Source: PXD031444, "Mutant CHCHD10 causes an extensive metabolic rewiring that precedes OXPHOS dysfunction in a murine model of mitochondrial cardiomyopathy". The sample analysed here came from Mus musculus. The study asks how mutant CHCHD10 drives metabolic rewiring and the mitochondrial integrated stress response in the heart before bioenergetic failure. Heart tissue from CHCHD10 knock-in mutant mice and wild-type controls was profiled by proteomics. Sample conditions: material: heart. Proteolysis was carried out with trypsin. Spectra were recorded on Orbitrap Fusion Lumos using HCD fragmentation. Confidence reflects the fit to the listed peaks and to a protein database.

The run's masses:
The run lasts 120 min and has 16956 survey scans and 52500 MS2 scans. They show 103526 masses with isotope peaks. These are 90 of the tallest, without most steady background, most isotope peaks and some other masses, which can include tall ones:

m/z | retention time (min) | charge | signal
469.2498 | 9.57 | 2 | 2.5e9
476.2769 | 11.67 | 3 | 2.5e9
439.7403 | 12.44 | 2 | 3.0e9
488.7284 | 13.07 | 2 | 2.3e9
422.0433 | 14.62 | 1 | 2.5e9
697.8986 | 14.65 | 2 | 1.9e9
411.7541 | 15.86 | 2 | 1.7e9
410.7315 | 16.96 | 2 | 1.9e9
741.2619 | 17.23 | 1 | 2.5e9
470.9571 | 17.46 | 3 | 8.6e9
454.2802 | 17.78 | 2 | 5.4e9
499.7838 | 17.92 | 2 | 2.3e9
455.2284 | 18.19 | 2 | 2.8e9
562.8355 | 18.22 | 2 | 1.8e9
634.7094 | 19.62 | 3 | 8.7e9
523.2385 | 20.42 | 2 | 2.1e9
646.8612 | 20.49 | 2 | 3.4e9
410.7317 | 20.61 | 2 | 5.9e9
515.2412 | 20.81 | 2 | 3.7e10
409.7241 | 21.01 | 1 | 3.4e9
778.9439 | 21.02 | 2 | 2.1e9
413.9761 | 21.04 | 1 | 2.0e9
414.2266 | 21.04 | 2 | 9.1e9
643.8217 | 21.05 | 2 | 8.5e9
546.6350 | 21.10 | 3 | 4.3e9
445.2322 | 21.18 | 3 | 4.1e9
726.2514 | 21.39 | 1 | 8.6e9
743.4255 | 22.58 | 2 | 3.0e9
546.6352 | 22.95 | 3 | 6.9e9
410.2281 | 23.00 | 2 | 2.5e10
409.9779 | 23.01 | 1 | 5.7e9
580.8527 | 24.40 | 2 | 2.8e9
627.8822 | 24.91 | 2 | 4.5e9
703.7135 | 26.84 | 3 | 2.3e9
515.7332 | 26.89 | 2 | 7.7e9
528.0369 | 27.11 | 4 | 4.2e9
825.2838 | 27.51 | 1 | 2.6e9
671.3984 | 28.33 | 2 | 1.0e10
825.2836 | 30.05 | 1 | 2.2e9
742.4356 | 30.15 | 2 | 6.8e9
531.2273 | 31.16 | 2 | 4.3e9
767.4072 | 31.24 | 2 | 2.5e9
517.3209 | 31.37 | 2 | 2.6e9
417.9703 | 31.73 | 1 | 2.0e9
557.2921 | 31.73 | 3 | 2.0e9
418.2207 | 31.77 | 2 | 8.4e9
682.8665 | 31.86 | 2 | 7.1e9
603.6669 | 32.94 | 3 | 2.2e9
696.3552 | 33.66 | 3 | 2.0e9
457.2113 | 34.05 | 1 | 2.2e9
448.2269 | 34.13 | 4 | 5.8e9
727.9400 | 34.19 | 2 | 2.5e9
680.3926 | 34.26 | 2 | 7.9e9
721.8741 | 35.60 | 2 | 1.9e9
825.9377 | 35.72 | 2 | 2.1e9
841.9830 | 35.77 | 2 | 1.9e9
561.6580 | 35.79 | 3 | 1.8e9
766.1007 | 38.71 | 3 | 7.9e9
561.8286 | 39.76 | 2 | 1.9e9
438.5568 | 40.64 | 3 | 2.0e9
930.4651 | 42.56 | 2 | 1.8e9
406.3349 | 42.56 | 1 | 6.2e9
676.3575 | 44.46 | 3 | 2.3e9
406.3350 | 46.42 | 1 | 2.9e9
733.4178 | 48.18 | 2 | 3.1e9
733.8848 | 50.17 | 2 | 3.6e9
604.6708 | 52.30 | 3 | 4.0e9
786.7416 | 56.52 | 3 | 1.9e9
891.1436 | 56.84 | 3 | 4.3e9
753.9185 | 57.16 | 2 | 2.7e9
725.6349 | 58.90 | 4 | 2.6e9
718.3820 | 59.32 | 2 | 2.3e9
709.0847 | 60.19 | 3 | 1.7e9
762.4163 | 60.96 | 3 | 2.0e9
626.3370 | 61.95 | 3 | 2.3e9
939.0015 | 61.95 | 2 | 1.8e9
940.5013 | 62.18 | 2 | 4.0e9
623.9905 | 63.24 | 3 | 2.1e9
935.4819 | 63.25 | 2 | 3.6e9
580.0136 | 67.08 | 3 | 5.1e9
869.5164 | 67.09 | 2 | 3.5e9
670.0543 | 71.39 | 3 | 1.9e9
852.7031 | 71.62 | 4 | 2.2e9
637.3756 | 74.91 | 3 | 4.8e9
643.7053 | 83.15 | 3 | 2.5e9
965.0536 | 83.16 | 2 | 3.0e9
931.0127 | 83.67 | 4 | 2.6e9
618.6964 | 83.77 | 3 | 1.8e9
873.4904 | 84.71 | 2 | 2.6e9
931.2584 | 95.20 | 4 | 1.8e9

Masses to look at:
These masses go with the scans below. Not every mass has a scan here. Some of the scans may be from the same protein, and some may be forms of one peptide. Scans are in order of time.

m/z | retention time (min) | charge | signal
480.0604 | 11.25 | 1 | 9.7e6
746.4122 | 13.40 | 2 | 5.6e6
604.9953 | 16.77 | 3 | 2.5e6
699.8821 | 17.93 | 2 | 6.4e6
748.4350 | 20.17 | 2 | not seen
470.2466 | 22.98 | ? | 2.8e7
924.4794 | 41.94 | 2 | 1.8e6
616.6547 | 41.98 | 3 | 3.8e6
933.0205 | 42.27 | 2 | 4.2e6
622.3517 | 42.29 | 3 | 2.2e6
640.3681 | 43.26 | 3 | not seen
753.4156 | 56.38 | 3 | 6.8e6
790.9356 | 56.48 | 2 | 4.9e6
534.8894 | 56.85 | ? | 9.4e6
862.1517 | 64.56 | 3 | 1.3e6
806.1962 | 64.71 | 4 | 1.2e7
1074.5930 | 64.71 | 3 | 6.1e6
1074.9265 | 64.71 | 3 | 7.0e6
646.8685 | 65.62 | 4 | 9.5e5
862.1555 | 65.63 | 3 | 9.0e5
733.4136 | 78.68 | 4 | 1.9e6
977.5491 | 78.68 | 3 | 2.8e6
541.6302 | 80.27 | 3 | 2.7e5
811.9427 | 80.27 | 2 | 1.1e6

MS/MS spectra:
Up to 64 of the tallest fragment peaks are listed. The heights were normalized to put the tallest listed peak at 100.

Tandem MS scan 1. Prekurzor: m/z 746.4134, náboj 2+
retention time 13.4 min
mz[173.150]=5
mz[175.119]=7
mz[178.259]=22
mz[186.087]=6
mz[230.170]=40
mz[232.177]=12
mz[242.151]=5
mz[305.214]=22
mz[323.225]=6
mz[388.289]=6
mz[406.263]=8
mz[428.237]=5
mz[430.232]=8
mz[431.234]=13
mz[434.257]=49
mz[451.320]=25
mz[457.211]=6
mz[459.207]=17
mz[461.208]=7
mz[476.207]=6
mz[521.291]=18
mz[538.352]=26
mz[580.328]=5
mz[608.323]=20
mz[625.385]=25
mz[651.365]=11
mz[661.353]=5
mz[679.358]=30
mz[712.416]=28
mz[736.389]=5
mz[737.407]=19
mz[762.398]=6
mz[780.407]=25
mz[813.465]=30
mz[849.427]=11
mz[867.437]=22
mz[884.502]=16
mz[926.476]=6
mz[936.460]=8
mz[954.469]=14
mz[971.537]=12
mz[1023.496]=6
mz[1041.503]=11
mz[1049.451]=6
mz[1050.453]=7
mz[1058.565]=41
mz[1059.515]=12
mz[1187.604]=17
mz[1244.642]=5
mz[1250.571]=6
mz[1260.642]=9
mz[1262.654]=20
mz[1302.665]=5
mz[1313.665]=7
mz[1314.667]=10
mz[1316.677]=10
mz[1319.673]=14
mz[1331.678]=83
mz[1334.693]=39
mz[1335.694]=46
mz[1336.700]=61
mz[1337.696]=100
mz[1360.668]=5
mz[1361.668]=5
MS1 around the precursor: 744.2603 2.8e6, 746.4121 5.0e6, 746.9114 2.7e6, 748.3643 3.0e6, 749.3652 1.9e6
Peak labels: 305.21 -> cleaved tag, 406.26 -> a1, 434.26 -> b1, 451.32 -> y1, 521.29 -> b2, 538.35 -> y2, 580.33 -> a3, 608.32 -> b3, 625.39 -> y3, 651.37 -> a4, 661.35 -> b4-18, 679.36 -> b4, 712.42 -> y4, 737.41 -> precursor-18(2+), 762.40 -> b5-18, 780.41 -> b5, 813.47 -> y5, 849.43 -> b6-18, 867.44 -> b6, 884.50 -> y6, 926.48 -> a7, 936.46 -> b7-18, 954.47 -> b7, 971.54 -> y7, 1023.50 -> b8-18, 1041.50 -> b8, 1058.57 -> y8
First choice: [TMTpro]-ESSATSSSK[TMTpro]
Estimated confidence: 99%

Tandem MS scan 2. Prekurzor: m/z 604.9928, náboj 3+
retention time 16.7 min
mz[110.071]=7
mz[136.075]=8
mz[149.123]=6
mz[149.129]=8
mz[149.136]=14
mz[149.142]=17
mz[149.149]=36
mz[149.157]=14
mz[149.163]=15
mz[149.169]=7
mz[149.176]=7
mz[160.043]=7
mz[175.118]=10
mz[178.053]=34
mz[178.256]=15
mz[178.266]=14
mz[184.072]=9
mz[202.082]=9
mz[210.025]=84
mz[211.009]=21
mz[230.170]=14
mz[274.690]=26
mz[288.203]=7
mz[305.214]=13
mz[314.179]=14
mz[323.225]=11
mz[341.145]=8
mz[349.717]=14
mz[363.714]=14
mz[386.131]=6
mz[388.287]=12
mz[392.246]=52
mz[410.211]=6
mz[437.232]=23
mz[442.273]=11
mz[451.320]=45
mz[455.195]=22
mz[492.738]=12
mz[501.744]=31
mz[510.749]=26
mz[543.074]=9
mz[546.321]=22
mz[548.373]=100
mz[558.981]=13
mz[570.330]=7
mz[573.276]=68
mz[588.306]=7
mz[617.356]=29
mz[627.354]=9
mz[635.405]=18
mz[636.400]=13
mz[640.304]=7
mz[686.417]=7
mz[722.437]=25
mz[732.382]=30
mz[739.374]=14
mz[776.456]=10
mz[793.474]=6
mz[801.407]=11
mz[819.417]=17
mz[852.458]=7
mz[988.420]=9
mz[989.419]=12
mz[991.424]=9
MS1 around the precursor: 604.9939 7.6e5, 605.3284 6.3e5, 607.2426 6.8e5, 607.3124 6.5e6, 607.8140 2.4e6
Peak labels: 274.69 -> y2(2+), 305.21 -> cleaved tag, 341.15 -> internal-PGAN[Deamidated], 392.25 -> b1, 451.32 -> y1, 546.32 -> b3, 548.37 -> y2, 617.36 -> b4, 635.41 -> y3, 722.44 -> y4, 732.38 -> b5, 793.47 -> y5, 801.41 -> b6-18, 819.42 -> b6
First choice: [TMTpro]-SPGAN[Deamidated]SNSASSPK[TMTpro]
Estimated confidence: 99%

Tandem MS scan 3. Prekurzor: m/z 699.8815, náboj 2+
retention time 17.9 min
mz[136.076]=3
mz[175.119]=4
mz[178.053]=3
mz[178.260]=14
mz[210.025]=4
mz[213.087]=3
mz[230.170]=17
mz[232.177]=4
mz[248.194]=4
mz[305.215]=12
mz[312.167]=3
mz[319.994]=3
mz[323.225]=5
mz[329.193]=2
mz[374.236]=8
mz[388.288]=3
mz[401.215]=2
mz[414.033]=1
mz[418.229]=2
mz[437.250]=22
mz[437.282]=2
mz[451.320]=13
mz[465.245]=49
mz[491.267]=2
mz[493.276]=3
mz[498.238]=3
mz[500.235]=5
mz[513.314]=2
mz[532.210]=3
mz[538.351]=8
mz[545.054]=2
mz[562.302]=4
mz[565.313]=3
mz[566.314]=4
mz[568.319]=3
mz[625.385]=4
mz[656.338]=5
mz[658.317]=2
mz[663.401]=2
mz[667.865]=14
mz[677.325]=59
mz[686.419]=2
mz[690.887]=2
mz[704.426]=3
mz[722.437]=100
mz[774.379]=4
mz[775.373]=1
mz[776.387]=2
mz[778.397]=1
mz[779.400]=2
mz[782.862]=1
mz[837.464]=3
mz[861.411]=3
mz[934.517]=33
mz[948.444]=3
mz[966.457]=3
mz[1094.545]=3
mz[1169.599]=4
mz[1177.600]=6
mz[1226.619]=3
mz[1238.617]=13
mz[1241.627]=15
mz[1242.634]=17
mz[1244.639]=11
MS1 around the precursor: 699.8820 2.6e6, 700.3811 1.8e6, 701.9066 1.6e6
Peak labels: 213.09 -> internal-PD, 305.22 -> cleaved tag, 437.25 -> a1, 451.32 -> y1, 465.25 -> b1, 538.35 -> y2, 562.30 -> b2, 625.39 -> y3, 677.33 -> b3, 704.43 -> y4-18, 722.44 -> y4, 774.38 -> b4, 837.46 -> y5, 861.41 -> b5, 934.52 -> y6, 948.44 -> b6
First choice: [TMTpro]-C[Carbamidomethyl]PDPSSK[TMTpro]
Estimated confidence: 99%

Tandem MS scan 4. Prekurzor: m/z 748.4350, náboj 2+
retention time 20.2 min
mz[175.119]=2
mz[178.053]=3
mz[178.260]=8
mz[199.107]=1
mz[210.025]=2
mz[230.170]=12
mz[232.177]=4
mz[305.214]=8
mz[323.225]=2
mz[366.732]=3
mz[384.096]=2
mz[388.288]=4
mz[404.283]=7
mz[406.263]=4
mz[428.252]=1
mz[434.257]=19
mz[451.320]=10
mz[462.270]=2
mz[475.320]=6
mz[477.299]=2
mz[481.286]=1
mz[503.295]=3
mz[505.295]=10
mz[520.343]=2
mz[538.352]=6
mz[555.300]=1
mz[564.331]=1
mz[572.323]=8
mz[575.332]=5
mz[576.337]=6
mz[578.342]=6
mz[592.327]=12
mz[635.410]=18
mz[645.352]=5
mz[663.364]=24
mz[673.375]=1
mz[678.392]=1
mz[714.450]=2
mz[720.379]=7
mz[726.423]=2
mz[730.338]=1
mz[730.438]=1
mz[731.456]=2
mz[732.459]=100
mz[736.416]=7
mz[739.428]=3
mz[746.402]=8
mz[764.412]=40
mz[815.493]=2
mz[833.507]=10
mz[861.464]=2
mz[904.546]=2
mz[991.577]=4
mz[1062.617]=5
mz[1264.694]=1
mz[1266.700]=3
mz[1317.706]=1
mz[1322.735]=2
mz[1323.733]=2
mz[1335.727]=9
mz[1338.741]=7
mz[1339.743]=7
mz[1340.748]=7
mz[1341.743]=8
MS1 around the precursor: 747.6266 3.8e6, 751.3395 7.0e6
Peak labels: 199.11 -> internal-TP, 305.21 -> cleaved tag, 366.73 -> y4(2+), 406.26 -> a1, 434.26 -> b1, 451.32 -> y1, 477.30 -> a2, 505.30 -> b2, 520.34 -> y2-18, 538.35 -> y2, 564.33 -> a3, 592.33 -> b3, 635.41 -> y3, 645.35 -> b4-18, 663.36 -> b4, 714.45 -> y4-18, 732.46 -> y4, 736.42 -> a5, 739.43 -> precursor-18(2+), 746.40 -> b5-18, 764.41 -> b5, 815.49 -> y5-18, 833.51 -> y5, 861.46 -> b6, 904.55 -> y6, 991.58 -> y7, 1062.62 -> y8
First choice: [TMTpro]-EASATPPSK[TMTpro]
Estimated confidence: 99%

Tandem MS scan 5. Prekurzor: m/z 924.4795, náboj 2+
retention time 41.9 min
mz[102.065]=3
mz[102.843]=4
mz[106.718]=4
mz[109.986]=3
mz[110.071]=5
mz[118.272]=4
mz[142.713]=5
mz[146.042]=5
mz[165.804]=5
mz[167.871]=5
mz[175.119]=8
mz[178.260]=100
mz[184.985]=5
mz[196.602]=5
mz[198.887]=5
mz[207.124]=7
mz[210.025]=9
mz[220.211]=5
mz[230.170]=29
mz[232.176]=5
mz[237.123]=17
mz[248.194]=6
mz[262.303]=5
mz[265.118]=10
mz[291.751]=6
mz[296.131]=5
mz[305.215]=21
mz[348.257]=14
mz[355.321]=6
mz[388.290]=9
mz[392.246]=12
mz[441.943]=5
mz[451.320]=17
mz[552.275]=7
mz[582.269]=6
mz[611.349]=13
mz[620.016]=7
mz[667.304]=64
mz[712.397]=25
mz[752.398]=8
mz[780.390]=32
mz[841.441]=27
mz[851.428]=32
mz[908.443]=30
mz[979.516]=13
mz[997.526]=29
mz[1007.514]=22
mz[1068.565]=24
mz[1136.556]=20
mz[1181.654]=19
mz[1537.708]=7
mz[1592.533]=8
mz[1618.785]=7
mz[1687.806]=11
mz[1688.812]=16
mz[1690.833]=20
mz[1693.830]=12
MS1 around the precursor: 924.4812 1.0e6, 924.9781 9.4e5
Peak labels: 305.22 -> cleaved tag, 392.25 -> b1, 451.32 -> y1, 552.28 -> b2, 611.35 -> y2, 667.30 -> b3, 712.40 -> y3, 780.39 -> b4, 841.44 -> y4, 851.43 -> b5, 908.44 -> b6, 979.52 -> y6-18, 997.53 -> y6, 1007.51 -> b7, 1068.57 -> y7, 1136.56 -> b8, 1181.65 -> y8
First choice: [TMTpro]-SC[Carbamidomethyl]DLAGVETC[Carbamidomethyl]K[TMTpro]
Estimated confidence: 99%

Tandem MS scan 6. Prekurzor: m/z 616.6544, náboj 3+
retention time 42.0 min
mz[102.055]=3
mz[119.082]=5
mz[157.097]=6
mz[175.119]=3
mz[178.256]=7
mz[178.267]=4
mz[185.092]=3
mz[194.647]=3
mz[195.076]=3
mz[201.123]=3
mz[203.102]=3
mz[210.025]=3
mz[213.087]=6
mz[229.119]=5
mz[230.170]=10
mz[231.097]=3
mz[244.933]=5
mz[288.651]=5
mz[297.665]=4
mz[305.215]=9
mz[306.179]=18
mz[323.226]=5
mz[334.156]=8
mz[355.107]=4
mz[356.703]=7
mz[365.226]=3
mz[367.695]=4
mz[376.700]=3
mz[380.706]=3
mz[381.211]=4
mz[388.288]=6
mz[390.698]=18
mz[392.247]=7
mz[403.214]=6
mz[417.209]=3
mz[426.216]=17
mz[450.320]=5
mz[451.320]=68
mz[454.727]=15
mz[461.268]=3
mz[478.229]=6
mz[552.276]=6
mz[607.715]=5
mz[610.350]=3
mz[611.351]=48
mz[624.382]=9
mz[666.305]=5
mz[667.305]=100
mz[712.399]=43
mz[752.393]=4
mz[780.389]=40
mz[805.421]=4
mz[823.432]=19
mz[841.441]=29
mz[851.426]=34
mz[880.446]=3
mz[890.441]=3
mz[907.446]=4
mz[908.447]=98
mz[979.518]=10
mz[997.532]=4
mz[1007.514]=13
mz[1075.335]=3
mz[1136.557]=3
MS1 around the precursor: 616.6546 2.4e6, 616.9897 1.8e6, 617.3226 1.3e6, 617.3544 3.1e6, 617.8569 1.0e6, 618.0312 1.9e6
The same neutral mass as scan 5, at another charge and at about the same time. The peaks in common include that scan's b6, b7, b8, y1, y2, y3, y4 and y6.
Peak labels: 102.06 -> imm. E, 157.10 -> internal-GV, 201.12 -> internal-DL-28, 203.10 -> internal-ET-28, 213.09 -> internal-ET-18, 229.12 -> internal-DL, 231.10 -> internal-ET, 297.67 -> y2-17(2+), 305.22 -> cleaved tag, 306.18 -> y2(2+), 356.70 -> y3(2+), 392.25 -> b1, 451.32 -> y1, 552.28 -> b2, 611.35 -> y2, 667.31 -> b3, 712.40 -> y3, 752.39 -> a4, 780.39 -> b4, 823.43 -> y4-18, 841.44 -> y4, 851.43 -> b5, 880.45 -> a6, 890.44 -> b6-18, 908.45 -> b6, 979.52 -> y6-18, 997.53 -> y6, 1007.51 -> b7, 1136.56 -> b8
First choice: [TMTpro]-SC[Carbamidomethyl]DLAGVETC[Carbamidomethyl]K[TMTpro]
Estimated confidence: 99%

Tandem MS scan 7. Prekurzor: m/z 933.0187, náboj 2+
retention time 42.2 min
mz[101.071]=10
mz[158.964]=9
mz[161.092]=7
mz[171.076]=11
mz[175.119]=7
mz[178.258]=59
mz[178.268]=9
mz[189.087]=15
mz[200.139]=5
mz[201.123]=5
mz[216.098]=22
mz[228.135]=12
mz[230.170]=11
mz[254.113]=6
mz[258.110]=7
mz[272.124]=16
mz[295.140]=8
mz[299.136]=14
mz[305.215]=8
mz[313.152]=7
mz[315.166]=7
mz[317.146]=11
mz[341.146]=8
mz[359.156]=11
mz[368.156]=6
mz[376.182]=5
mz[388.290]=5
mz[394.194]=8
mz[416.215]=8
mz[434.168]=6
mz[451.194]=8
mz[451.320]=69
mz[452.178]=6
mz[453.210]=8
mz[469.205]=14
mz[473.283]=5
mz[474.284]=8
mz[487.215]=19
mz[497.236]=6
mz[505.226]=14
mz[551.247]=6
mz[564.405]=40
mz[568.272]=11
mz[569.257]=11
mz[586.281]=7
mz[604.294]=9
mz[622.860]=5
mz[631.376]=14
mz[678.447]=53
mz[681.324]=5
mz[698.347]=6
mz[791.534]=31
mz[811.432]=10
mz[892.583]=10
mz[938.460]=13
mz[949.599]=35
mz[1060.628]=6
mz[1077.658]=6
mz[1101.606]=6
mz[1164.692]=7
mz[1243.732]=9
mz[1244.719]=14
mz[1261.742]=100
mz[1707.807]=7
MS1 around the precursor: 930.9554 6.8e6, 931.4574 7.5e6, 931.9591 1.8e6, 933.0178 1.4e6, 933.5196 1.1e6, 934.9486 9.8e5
Peak labels: 101.07 -> imm. Q, 161.09 -> a2, 171.08 -> b2-18, 189.09 -> b2, 200.14 -> internal-QV-28, 216.10 -> internal-SQ, 228.14 -> internal-QV, 272.12 -> b3-18, 295.14 -> internal-PSQ-18, 299.14 -> internal-TSQ-18, 305.22 -> cleaved tag, 313.15 -> internal-PSQ, 315.17 -> internal-SQV, 317.15 -> internal-TSQ, 359.16 -> b4-18, 416.22 -> internal-TSQV, 451.32 -> y1, 487.22 -> b5-18, 505.23 -> b5, 564.41 -> y2, 586.28 -> b6-18, 604.29 -> b6, 622.86 -> y9-17(2+), 631.38 -> y9(2+), 678.45 -> y3, 791.53 -> y4, 892.58 -> y5, 949.60 -> y6, 1060.63 -> y7-17, 1077.66 -> y7, 1164.69 -> y8, 1243.73 -> y9-18, 1244.72 -> y9-17, 1261.74 -> y9
First choice: TSTSQVPSQGTLNLK[TMTpro]
Estimated confidence: 99%

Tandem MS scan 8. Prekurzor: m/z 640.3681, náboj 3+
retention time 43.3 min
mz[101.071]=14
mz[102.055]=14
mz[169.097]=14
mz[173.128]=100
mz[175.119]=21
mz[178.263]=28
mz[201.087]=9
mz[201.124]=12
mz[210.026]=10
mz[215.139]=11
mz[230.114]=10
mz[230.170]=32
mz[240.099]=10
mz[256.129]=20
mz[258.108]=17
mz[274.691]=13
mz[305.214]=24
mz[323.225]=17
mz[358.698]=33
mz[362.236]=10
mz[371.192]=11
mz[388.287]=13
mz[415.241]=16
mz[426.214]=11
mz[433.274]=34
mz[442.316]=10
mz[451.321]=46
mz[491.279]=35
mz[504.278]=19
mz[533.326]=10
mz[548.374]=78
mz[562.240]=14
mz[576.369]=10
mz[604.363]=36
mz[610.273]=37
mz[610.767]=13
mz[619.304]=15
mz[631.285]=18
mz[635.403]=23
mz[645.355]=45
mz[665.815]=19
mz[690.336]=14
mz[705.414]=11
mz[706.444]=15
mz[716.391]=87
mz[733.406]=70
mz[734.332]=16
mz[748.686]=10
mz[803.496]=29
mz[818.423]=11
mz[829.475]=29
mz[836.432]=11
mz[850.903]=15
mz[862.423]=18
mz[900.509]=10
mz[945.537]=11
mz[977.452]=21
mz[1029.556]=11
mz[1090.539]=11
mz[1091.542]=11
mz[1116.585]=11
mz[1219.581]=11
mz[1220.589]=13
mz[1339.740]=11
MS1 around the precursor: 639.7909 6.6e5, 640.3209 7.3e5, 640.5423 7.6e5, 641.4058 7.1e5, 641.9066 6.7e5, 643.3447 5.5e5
Peak labels: 102.06 -> imm. E, 256.13 -> internal-SPA, 274.69 -> y2(2+), 305.21 -> cleaved tag, 362.24 -> b1, 371.19 -> internal-N[Deamidated]ALA, 433.27 -> b2, 451.32 -> y1, 548.37 -> y2, 635.40 -> y3, 645.36 -> b4, 706.44 -> y4, 716.39 -> b5, 803.50 -> y5, 829.48 -> b6, 900.51 -> b7, 1029.56 -> b8, 1116.59 -> b9
First choice: [TMTpro]-GAPN[Deamidated]ALAESPASPK[TMTpro]
Estimated confidence: 90%

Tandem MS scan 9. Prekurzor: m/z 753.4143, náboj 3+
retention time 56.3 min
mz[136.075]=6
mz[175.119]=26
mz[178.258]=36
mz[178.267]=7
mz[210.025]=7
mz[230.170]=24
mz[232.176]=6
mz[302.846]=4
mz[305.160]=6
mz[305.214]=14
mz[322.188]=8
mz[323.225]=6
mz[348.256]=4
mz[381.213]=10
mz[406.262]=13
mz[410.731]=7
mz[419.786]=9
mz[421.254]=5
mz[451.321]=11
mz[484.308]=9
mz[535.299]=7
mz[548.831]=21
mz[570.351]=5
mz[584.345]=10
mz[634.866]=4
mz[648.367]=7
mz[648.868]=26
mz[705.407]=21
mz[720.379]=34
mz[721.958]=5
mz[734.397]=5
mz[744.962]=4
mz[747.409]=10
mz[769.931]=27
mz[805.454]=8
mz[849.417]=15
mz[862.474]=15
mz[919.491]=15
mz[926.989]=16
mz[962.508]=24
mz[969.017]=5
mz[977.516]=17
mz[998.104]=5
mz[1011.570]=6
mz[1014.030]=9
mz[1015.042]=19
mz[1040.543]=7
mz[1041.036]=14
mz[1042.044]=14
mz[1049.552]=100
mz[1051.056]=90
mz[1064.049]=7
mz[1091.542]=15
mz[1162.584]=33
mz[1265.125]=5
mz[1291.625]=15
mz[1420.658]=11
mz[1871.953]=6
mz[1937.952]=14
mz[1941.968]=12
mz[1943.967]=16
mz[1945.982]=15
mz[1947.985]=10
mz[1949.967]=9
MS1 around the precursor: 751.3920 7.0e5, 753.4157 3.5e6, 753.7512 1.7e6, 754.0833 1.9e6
Peak labels: 175.12 -> y1, 305.16 -> y2-17, 305.21 -> cleaved tag, 322.19 -> y2, 406.26 -> b1, 419.79 -> b2(2+), 421.25 -> y3, 484.31 -> b3(2+), 535.30 -> y4, 548.83 -> b4(2+), 584.35 -> b5(2+), 648.87 -> b6(2+), 705.41 -> b7(2+), 720.38 -> y6, 747.41 -> precursor-18(3+), 769.93 -> b8(2+), 805.45 -> b9(2+), 849.42 -> y7, 862.47 -> b10(2+), 919.49 -> b11(2+), 926.99 -> y13(2+), 962.51 -> y8, 969.02 -> b12(2+), 1091.54 -> y9, 1162.58 -> y10, 1291.63 -> y11, 1420.66 -> y12
First choice: [TMTpro]-TK[TMTpro]EEAELEANNVFR
Estimated confidence: 99%

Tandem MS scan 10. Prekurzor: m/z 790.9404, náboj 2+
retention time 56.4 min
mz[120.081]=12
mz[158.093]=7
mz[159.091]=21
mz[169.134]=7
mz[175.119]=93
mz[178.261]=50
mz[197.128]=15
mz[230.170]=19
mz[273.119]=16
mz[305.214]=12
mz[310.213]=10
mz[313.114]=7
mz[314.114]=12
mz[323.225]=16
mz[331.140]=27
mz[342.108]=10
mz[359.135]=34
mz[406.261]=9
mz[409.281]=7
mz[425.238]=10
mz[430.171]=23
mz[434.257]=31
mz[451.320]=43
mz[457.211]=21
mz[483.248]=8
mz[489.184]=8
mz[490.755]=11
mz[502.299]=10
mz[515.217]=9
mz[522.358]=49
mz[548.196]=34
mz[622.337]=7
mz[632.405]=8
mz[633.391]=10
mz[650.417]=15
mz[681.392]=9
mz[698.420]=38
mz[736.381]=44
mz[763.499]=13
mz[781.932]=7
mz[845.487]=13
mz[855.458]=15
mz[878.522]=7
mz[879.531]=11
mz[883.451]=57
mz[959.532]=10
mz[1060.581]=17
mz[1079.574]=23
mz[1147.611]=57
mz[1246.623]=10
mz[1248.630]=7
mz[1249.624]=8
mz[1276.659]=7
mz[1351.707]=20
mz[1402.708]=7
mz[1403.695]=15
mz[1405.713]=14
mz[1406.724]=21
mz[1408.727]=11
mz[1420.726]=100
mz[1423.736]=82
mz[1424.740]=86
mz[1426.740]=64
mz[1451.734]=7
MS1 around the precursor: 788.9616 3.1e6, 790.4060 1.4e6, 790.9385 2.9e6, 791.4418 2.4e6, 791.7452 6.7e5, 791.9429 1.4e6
Peak labels: 120.08 -> imm. F, 158.09 -> y1-17, 175.12 -> y1, 273.12 -> y2-17, 305.21 -> cleaved tag, 310.21 -> internal-PVI, 406.26 -> a1, 409.28 -> internal-PVIV, 434.26 -> b1, 502.30 -> y4, 622.34 -> b3, 681.39 -> y6-17, 698.42 -> y6, 736.38 -> b4, 781.93 -> precursor-18(2+), 845.49 -> y7, 855.46 -> a5, 883.45 -> b5, 959.53 -> y8, 1060.58 -> y9, 1079.57 -> b7, 1147.61 -> y10
First choice: [TMTpro]-ESTNFPVIVDR
Estimated confidence: 90%

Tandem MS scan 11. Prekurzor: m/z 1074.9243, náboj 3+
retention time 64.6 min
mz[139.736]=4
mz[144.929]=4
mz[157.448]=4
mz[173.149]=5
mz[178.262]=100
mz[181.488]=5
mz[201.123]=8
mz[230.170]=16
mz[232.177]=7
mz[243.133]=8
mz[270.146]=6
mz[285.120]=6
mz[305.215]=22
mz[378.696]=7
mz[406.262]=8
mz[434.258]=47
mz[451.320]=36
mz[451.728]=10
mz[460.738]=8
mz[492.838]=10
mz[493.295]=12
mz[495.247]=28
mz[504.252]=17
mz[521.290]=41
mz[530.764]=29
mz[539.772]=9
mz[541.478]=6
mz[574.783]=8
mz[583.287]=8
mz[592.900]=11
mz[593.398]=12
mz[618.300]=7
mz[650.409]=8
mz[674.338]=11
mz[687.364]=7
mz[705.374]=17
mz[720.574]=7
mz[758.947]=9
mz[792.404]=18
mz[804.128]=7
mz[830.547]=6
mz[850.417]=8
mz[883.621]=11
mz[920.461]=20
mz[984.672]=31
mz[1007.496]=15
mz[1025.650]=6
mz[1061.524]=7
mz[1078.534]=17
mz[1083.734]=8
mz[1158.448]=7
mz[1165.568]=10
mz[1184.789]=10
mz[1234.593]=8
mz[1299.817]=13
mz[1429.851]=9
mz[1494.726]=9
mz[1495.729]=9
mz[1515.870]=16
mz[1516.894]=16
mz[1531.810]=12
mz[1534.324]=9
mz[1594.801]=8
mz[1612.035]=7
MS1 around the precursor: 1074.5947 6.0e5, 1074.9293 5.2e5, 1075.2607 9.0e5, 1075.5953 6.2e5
Peak labels: 201.12 -> internal-SL, 243.13 -> internal-LE, 305.22 -> cleaved tag, 406.26 -> a1, 434.26 -> b1, 451.32 -> y1, 492.84 -> y3(2+), 493.30 -> a2, 521.29 -> b2, 592.90 -> y5(2+), 593.40 -> y5(2+) iso1, 650.41 -> y6(2+), 687.36 -> b4-18, 705.37 -> b4, 792.40 -> b5, 883.62 -> y2, 920.46 -> b6, 984.67 -> y3, 1007.50 -> b7, 1078.53 -> b8, 1083.73 -> y4, 1165.57 -> b9, 1184.79 -> y5, 1234.59 -> b10-18, 1299.82 -> y6, 1494.73 -> b12, 1495.73 -> b12 iso1
First choice: [TMTpro]-ESPSSQSASSLEVLSEDTVTK[TMTpro]K[TMTpro] at M+1
Estimated confidence: 99%

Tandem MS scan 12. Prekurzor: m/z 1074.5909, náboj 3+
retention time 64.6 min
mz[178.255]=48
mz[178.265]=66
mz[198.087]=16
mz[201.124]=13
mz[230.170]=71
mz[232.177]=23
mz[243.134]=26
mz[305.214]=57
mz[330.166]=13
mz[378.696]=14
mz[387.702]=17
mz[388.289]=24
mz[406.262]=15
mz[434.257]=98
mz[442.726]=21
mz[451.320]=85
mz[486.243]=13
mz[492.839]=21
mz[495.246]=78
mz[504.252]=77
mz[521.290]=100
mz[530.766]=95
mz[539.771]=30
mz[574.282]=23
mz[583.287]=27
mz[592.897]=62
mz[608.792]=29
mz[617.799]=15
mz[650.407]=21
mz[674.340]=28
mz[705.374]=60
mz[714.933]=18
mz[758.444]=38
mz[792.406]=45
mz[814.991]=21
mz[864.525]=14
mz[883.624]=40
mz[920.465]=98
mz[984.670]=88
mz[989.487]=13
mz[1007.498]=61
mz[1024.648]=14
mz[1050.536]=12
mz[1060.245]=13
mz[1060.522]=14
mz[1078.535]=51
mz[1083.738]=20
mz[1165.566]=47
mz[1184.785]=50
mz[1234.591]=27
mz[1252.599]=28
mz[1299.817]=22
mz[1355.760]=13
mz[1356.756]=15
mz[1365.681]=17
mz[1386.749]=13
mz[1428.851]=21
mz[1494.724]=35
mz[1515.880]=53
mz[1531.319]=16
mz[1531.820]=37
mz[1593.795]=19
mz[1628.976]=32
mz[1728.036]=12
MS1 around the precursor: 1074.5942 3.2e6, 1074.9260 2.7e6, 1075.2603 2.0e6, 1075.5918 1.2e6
Peak labels: 201.12 -> internal-SL, 243.13 -> internal-LE, 305.21 -> cleaved tag, 330.17 -> internal-SLE, 406.26 -> a1, 434.26 -> b1, 451.32 -> y1, 492.84 -> y3(2+), 521.29 -> b2, 592.90 -> y5(2+), 650.41 -> y6(2+), 705.37 -> b4, 714.93 -> y7(2+), 758.44 -> y8(2+), 792.41 -> b5, 814.99 -> y9(2+), 864.53 -> y10(2+), 883.62 -> y2, 920.47 -> b6, 984.67 -> y3, 989.49 -> b7-18, 1007.50 -> b7, 1050.54 -> a8, 1060.52 -> b8-18, 1078.54 -> b8, 1083.74 -> y4, 1165.57 -> b9, 1184.79 -> y5, 1234.59 -> b10-18, 1252.60 -> b10, 1299.82 -> y6, 1365.68 -> b11, 1428.85 -> y7, 1494.72 -> b12, 1515.88 -> y8, 1593.80 -> b13, 1628.98 -> y9, 1728.04 -> y10
First choice: [TMTpro]-ESPSSQSASSLEVLSEDTVTK[TMTpro]K[TMTpro]
Estimated confidence: 99%

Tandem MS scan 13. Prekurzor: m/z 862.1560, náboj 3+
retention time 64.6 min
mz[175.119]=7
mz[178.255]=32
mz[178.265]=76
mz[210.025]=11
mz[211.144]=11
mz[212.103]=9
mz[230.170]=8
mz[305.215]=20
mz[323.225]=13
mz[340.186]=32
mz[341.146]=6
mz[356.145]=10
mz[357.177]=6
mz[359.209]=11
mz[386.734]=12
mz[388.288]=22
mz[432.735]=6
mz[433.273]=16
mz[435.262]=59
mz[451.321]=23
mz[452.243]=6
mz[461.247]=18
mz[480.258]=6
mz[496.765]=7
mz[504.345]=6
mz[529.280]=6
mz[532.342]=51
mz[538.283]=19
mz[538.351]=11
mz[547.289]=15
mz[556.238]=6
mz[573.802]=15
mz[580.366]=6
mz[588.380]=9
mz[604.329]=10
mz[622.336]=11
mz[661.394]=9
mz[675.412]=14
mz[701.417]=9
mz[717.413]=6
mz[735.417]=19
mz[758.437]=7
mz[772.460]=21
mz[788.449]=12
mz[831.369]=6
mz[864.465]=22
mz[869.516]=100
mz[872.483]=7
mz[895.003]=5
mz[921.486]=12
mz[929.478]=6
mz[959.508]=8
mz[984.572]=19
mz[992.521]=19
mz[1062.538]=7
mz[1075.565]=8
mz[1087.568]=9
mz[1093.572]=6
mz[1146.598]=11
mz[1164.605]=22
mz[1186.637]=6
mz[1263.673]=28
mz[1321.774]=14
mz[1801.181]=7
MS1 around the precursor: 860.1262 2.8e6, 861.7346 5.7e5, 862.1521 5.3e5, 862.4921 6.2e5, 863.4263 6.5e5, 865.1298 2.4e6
Peak labels: 211.14 -> internal-PL, 305.22 -> cleaved tag, 340.19 -> internal-PLE, 386.73 -> y4(2+), 435.26 -> y5(2+), 451.32 -> y1, 588.38 -> y2, 604.33 -> b3-18, 622.34 -> b3, 661.39 -> y9(2+), 675.41 -> y3, 717.41 -> b4-18, 735.42 -> b4, 772.46 -> y4, 788.45 -> y12-17(2+), 864.47 -> b5, 869.52 -> y5, 921.49 -> b6, 992.52 -> b7, 1075.57 -> b8-18, 1093.57 -> b8, 1146.60 -> b9-18, 1164.61 -> b9, 1263.67 -> b10, 1321.77 -> y9
First choice: [TMTpro]-ETSLEGATAVPLEIPPSHK[TMTpro]
Estimated confidence: 99%
Likely co-fragmented peptide: [TMTpro]-QVPEGGSQVQEVLEDQK[TMTpro]PVSYSK[TMTpro], charge 4, m/z 861.73; its peaks: 532.34 -> b2, 538.35 -> y2, 701.42 -> y3, 758.44 -> b4, 872.48 -> b6, 959.51 -> b7, 984.57 -> y6, 1087.57 -> b8, 1186.64 -> b9

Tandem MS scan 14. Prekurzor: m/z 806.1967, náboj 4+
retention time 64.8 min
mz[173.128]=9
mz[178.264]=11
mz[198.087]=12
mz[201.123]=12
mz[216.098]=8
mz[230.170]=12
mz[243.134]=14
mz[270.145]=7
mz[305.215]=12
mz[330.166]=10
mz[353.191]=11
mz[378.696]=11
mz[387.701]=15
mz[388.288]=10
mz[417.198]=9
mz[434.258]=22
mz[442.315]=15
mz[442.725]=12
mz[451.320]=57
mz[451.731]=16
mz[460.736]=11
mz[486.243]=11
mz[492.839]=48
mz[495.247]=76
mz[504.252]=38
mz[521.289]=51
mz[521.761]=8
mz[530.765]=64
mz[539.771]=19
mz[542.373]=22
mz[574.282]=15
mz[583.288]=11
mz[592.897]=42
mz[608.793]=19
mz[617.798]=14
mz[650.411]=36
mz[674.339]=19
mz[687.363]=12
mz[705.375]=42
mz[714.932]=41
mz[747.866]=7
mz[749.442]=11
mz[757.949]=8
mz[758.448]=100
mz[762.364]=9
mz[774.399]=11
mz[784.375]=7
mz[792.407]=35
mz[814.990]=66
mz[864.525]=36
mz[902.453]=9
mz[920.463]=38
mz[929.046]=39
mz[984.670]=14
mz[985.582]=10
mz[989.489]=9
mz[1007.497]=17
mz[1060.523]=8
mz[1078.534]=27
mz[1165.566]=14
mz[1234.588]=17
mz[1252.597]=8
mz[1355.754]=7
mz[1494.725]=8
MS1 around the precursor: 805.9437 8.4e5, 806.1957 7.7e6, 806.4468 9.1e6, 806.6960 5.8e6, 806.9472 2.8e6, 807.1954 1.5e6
Same neutral mass as scan 12, at another charge and at about the same time. Shared peaks include scan 12's y3, y3(2+), y5(2+), y6(2+), y7(2+), y8(2+), y9(2+) and y10(2+).
Peak labels: 173.13 -> internal-SL-28, 198.09 -> internal-SQ-18, 201.12 -> internal-SL, 216.10 -> internal-SQ, 243.13 -> internal-LE, 305.22 -> cleaved tag, 330.17 -> internal-SLE, 417.20 -> internal-SSLE, 434.26 -> b1, 442.32 -> y2(2+), 451.32 -> y1, 492.84 -> y3(2+), 521.29 -> b2, 542.37 -> y4(2+), 592.90 -> y5(2+), 650.41 -> y6(2+), 687.36 -> b4-18, 705.38 -> b4, 714.93 -> y7(2+), 749.44 -> y8-18(2+), 758.45 -> y8(2+), 774.40 -> b5-18, 792.41 -> b5, 814.99 -> y9(2+), 864.53 -> y10(2+), 902.45 -> b6-18, 920.46 -> b6, 929.05 -> y11(2+), 984.67 -> y3, 985.58 -> y12(2+), 989.49 -> b7-18, 1007.50 -> b7, 1060.52 -> b8-18, 1078.53 -> b8, 1165.57 -> b9, 1234.59 -> b10-18, 1252.60 -> b10, 1494.73 -> b12
First choice: [TMTpro]-ESPSSQSASSLEVLSEDTVTK[TMTpro]K[TMTpro]
Estimated confidence: 99%

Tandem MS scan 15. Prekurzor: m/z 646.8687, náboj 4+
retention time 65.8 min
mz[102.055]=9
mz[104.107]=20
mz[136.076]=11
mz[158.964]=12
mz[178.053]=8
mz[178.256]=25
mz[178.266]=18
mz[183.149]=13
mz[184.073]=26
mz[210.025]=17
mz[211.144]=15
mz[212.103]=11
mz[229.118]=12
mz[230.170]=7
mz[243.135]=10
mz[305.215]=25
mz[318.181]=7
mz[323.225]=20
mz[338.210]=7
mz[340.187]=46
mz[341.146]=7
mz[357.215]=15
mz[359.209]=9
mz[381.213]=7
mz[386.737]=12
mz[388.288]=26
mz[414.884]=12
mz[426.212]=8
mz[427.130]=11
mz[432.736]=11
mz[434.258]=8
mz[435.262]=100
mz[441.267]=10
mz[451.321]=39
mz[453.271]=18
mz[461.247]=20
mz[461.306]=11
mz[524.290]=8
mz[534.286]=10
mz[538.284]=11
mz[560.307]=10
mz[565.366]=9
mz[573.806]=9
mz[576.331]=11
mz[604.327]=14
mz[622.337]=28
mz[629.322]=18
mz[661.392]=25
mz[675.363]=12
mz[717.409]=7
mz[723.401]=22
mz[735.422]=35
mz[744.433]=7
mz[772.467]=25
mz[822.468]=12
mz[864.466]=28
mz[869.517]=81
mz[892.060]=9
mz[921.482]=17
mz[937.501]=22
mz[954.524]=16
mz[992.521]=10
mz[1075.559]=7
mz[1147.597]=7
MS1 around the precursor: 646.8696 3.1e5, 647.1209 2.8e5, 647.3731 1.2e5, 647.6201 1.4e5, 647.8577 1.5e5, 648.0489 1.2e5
The same neutral mass as scan 13, in a different charge state. Recurring here: that scan's b6, b7, y1, y4, y4(2+), y5, y5(2+) and y9(2+).
Peak labels: 102.06 -> imm. E, 183.15 -> internal-PL-28, 211.14 -> internal-PL, 243.14 -> internal-LE, 305.22 -> cleaved tag, 338.21 -> y3(2+), 340.19 -> internal-PLE, 386.74 -> y4(2+), 434.26 -> b1, 435.26 -> y5(2+), 441.27 -> y9(3+), 451.32 -> y1, 453.27 -> internal-PLEI, 604.33 -> b3-18, 622.34 -> b3, 661.39 -> y9(2+), 717.41 -> b4-18, 735.42 -> b4, 772.47 -> y4, 864.47 -> b5, 869.52 -> y5, 921.48 -> b6, 992.52 -> b7, 1075.56 -> b8-18
First choice: [TMTpro]-ETSLEGATAVPLEIPPSHK[TMTpro]
Estimated confidence: 99%

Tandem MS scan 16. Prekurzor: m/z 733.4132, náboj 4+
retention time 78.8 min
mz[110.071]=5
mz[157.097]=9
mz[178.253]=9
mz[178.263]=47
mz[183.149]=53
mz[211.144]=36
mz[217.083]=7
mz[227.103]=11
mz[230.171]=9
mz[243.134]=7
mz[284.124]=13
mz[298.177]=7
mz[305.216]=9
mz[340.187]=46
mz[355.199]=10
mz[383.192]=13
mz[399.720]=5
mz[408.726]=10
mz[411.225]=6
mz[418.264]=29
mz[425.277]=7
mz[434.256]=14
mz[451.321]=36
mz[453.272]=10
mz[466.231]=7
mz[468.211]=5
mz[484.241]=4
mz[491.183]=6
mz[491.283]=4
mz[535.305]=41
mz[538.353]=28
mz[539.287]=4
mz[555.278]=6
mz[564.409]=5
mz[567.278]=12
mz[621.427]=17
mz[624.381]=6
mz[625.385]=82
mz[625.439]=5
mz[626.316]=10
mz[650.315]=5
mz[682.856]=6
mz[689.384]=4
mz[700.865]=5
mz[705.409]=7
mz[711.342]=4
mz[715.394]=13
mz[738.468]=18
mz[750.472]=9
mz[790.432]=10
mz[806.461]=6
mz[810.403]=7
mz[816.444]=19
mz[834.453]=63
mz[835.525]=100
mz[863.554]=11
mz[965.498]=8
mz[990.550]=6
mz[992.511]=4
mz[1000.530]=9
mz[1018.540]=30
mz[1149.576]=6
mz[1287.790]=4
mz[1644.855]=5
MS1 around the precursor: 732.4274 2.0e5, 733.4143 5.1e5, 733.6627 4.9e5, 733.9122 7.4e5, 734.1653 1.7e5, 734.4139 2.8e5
Peak labels: 157.10 -> internal-GV, 183.15 -> internal-PL-28, 211.14 -> internal-PL, 227.10 -> internal-PE, 243.13 -> internal-LE, 284.12 -> internal-PEG, 298.18 -> internal-PIS, 305.22 -> cleaved tag, 340.19 -> internal-PLE, 383.19 -> internal-TPSP, 411.23 -> internal-APLE, 418.26 -> y5(2+), 434.26 -> b1, 451.32 -> y1, 453.27 -> internal-PLEI, 468.21 -> internal-PSPEG, 484.24 -> internal-PTTPS, 535.31 -> b2, 538.35 -> y2, 555.28 -> internal-PEGVTA, 567.28 -> internal-PSPEGV, 625.39 -> y3, 715.39 -> b4-18, 738.47 -> y4, 806.46 -> a5, 816.44 -> b5-18, 834.45 -> b5, 835.53 -> y5, 990.55 -> a7, 1000.53 -> b7-18, 1018.54 -> b7, 1287.79 -> y9
First choice: [TMTpro]-ETPTTPSPEGVTAAPLEIPISSK[TMTpro]
Estimated confidence: 90%

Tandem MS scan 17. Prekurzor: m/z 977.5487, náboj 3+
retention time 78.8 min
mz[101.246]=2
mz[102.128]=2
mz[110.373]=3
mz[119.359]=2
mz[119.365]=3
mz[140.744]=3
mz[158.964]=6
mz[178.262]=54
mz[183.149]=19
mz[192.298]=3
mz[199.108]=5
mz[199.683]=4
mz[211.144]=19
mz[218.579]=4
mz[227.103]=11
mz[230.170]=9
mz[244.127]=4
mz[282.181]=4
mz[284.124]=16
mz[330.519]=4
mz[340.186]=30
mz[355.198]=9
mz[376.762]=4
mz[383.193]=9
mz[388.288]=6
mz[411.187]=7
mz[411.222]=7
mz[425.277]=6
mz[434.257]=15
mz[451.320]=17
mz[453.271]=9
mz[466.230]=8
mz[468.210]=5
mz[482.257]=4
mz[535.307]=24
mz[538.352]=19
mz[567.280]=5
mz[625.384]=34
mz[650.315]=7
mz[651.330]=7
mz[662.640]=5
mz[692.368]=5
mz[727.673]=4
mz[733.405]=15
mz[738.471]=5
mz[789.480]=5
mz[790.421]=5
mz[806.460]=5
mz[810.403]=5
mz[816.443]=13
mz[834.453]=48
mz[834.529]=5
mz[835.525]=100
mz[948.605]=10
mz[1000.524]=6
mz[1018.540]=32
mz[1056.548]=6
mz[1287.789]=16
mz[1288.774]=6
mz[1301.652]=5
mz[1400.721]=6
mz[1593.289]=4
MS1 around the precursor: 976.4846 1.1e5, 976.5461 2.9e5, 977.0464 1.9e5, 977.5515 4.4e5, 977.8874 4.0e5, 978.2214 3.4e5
The same neutral mass as scan 16, in a different charge state and at about the same time. The peaks in common include scan 16's b5, b7, y1, y2, y3, y4, y5 and y9.
Peak labels: 183.15 -> internal-PL-28, 199.11 -> internal-TP, 211.14 -> internal-PL, 227.10 -> internal-PE, 244.13 -> internal-TAA, 282.18 -> internal-APL, 284.12 -> internal-PEG, 340.19 -> internal-PLE, 383.19 -> internal-TPSP, 411.19 -> internal-PSPE, 411.22 -> internal-APLE, 434.26 -> b1, 451.32 -> y1, 453.27 -> internal-PLEI, 468.21 -> internal-PSPEG, 535.31 -> b2, 538.35 -> y2, 567.28 -> internal-PSPEGV, 625.38 -> y3, 733.41 -> b4, 738.47 -> y4, 806.46 -> a5, 816.44 -> b5-18, 834.45 -> b5, 835.53 -> y5, 948.61 -> y6, 1000.52 -> b7-18, 1018.54 -> b7, 1287.79 -> y9, 1301.65 -> b10, 1400.72 -> b11
First choice: [TMTpro]-ETPTTPSPEGVTAAPLEIPISSK[TMTpro]
Estimated confidence: 99%

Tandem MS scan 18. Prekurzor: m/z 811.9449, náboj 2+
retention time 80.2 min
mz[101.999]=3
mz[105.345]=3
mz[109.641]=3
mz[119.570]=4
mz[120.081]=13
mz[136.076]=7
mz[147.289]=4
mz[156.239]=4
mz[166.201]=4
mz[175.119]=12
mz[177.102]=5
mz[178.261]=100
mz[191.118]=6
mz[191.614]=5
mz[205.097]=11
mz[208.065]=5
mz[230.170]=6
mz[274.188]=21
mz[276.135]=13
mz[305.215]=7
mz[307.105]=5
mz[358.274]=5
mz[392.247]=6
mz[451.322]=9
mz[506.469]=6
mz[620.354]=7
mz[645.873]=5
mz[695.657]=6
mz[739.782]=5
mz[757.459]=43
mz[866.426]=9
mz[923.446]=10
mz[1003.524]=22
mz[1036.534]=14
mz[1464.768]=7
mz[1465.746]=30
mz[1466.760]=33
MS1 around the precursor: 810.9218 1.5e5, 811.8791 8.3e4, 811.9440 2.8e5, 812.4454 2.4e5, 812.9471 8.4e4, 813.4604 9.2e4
Peak labels: 175.12 -> y1, 274.19 -> y2, 305.22 -> cleaved tag, 392.25 -> b1, 620.35 -> b3, 757.46 -> y7, 866.43 -> b5, 923.45 -> b6, 1003.52 -> y9, 1036.53 -> b7
First choice: [TMTpro]-SLDMDGIIAEVR
Estimated confidence: 99%

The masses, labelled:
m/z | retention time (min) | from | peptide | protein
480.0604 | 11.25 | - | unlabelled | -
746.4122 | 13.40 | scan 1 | [TMTpro]-ESSATSSSK[TMTpro] | Naca
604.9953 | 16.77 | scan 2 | [TMTpro]-SPGAN[Deamidated]SNSASSPK[TMTpro] | Naca
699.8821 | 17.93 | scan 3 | [TMTpro]-C[Carbamidomethyl]PDPSSK[TMTpro] | Naca
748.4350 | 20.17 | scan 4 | [TMTpro]-EASATPPSK[TMTpro] | Naca
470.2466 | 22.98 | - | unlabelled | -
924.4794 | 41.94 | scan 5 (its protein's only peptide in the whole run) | [TMTpro]-SC[Carbamidomethyl]DLAGVETC[Carbamidomethyl]K[TMTpro] | Lcmt1 (rests on one peptide)
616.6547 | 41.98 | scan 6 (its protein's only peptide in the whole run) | [TMTpro]-SC[Carbamidomethyl]DLAGVETC[Carbamidomethyl]K[TMTpro] | Lcmt1 (rests on one peptide)
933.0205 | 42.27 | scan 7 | TSTSQVPSQGTLNLK[TMTpro] | Naca
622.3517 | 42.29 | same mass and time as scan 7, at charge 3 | TSTSQVPSQGTLNLK[TMTpro] | Naca
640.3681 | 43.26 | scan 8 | [TMTpro]-GAPN[Deamidated]ALAESPASPK[TMTpro] | Naca
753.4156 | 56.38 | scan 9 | [TMTpro]-TK[TMTpro]EEAELEANNVFR | Cmpk2
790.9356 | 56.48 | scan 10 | [TMTpro]-ESTNFPVIVDR | Cmpk2
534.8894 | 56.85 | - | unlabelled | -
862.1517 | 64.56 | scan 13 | [TMTpro]-ETSLEGATAVPLEIPPSHK[TMTpro] | Naca
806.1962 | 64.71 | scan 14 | [TMTpro]-ESPSSQSASSLEVLSEDTVTK[TMTpro]K[TMTpro] | Naca
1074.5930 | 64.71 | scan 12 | [TMTpro]-ESPSSQSASSLEVLSEDTVTK[TMTpro]K[TMTpro] | Naca
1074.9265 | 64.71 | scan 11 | [TMTpro]-ESPSSQSASSLEVLSEDTVTK[TMTpro]K[TMTpro] at M+1 | Naca
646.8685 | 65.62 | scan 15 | [TMTpro]-ETSLEGATAVPLEIPPSHK[TMTpro] | Naca
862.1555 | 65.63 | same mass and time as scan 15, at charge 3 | [TMTpro]-ETSLEGATAVPLEIPPSHK[TMTpro] | Naca
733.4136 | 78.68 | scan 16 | [TMTpro]-ETPTTPSPEGVTAAPLEIPISSK[TMTpro] | Naca
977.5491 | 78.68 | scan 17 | [TMTpro]-ETPTTPSPEGVTAAPLEIPISSK[TMTpro] | Naca
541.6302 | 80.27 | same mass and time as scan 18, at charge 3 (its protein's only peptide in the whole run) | [TMTpro]-SLDMDGIIAEVR | Krt8 (or a close relative) (rests on one peptide)
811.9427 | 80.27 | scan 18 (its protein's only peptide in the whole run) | [TMTpro]-SLDMDGIIAEVR | Krt8 (or a close relative) (rests on one peptide)

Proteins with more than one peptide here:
- Scans 1, 2, 3, 4, 7, 8, 11, 12, 13, 14, 15, 16 and 17: 9 peptides of Nascent polypeptide-associated complex subunit alpha, muscle-specific form (Naca, P70670). These scans cover residues 179-193, 518-539, 1023-1031, 1274-1287, 1315-1323, 1394-1416, 1444-1462 and 1807-1826 of its 2187 residues.
- Scans 9 and 10: 2 peptides of UMP-CMP kinase 2, mitochondrial (Cmpk2, Q3U5Q7). These scans cover residues 321-331 and 394-407 of its 447 residues.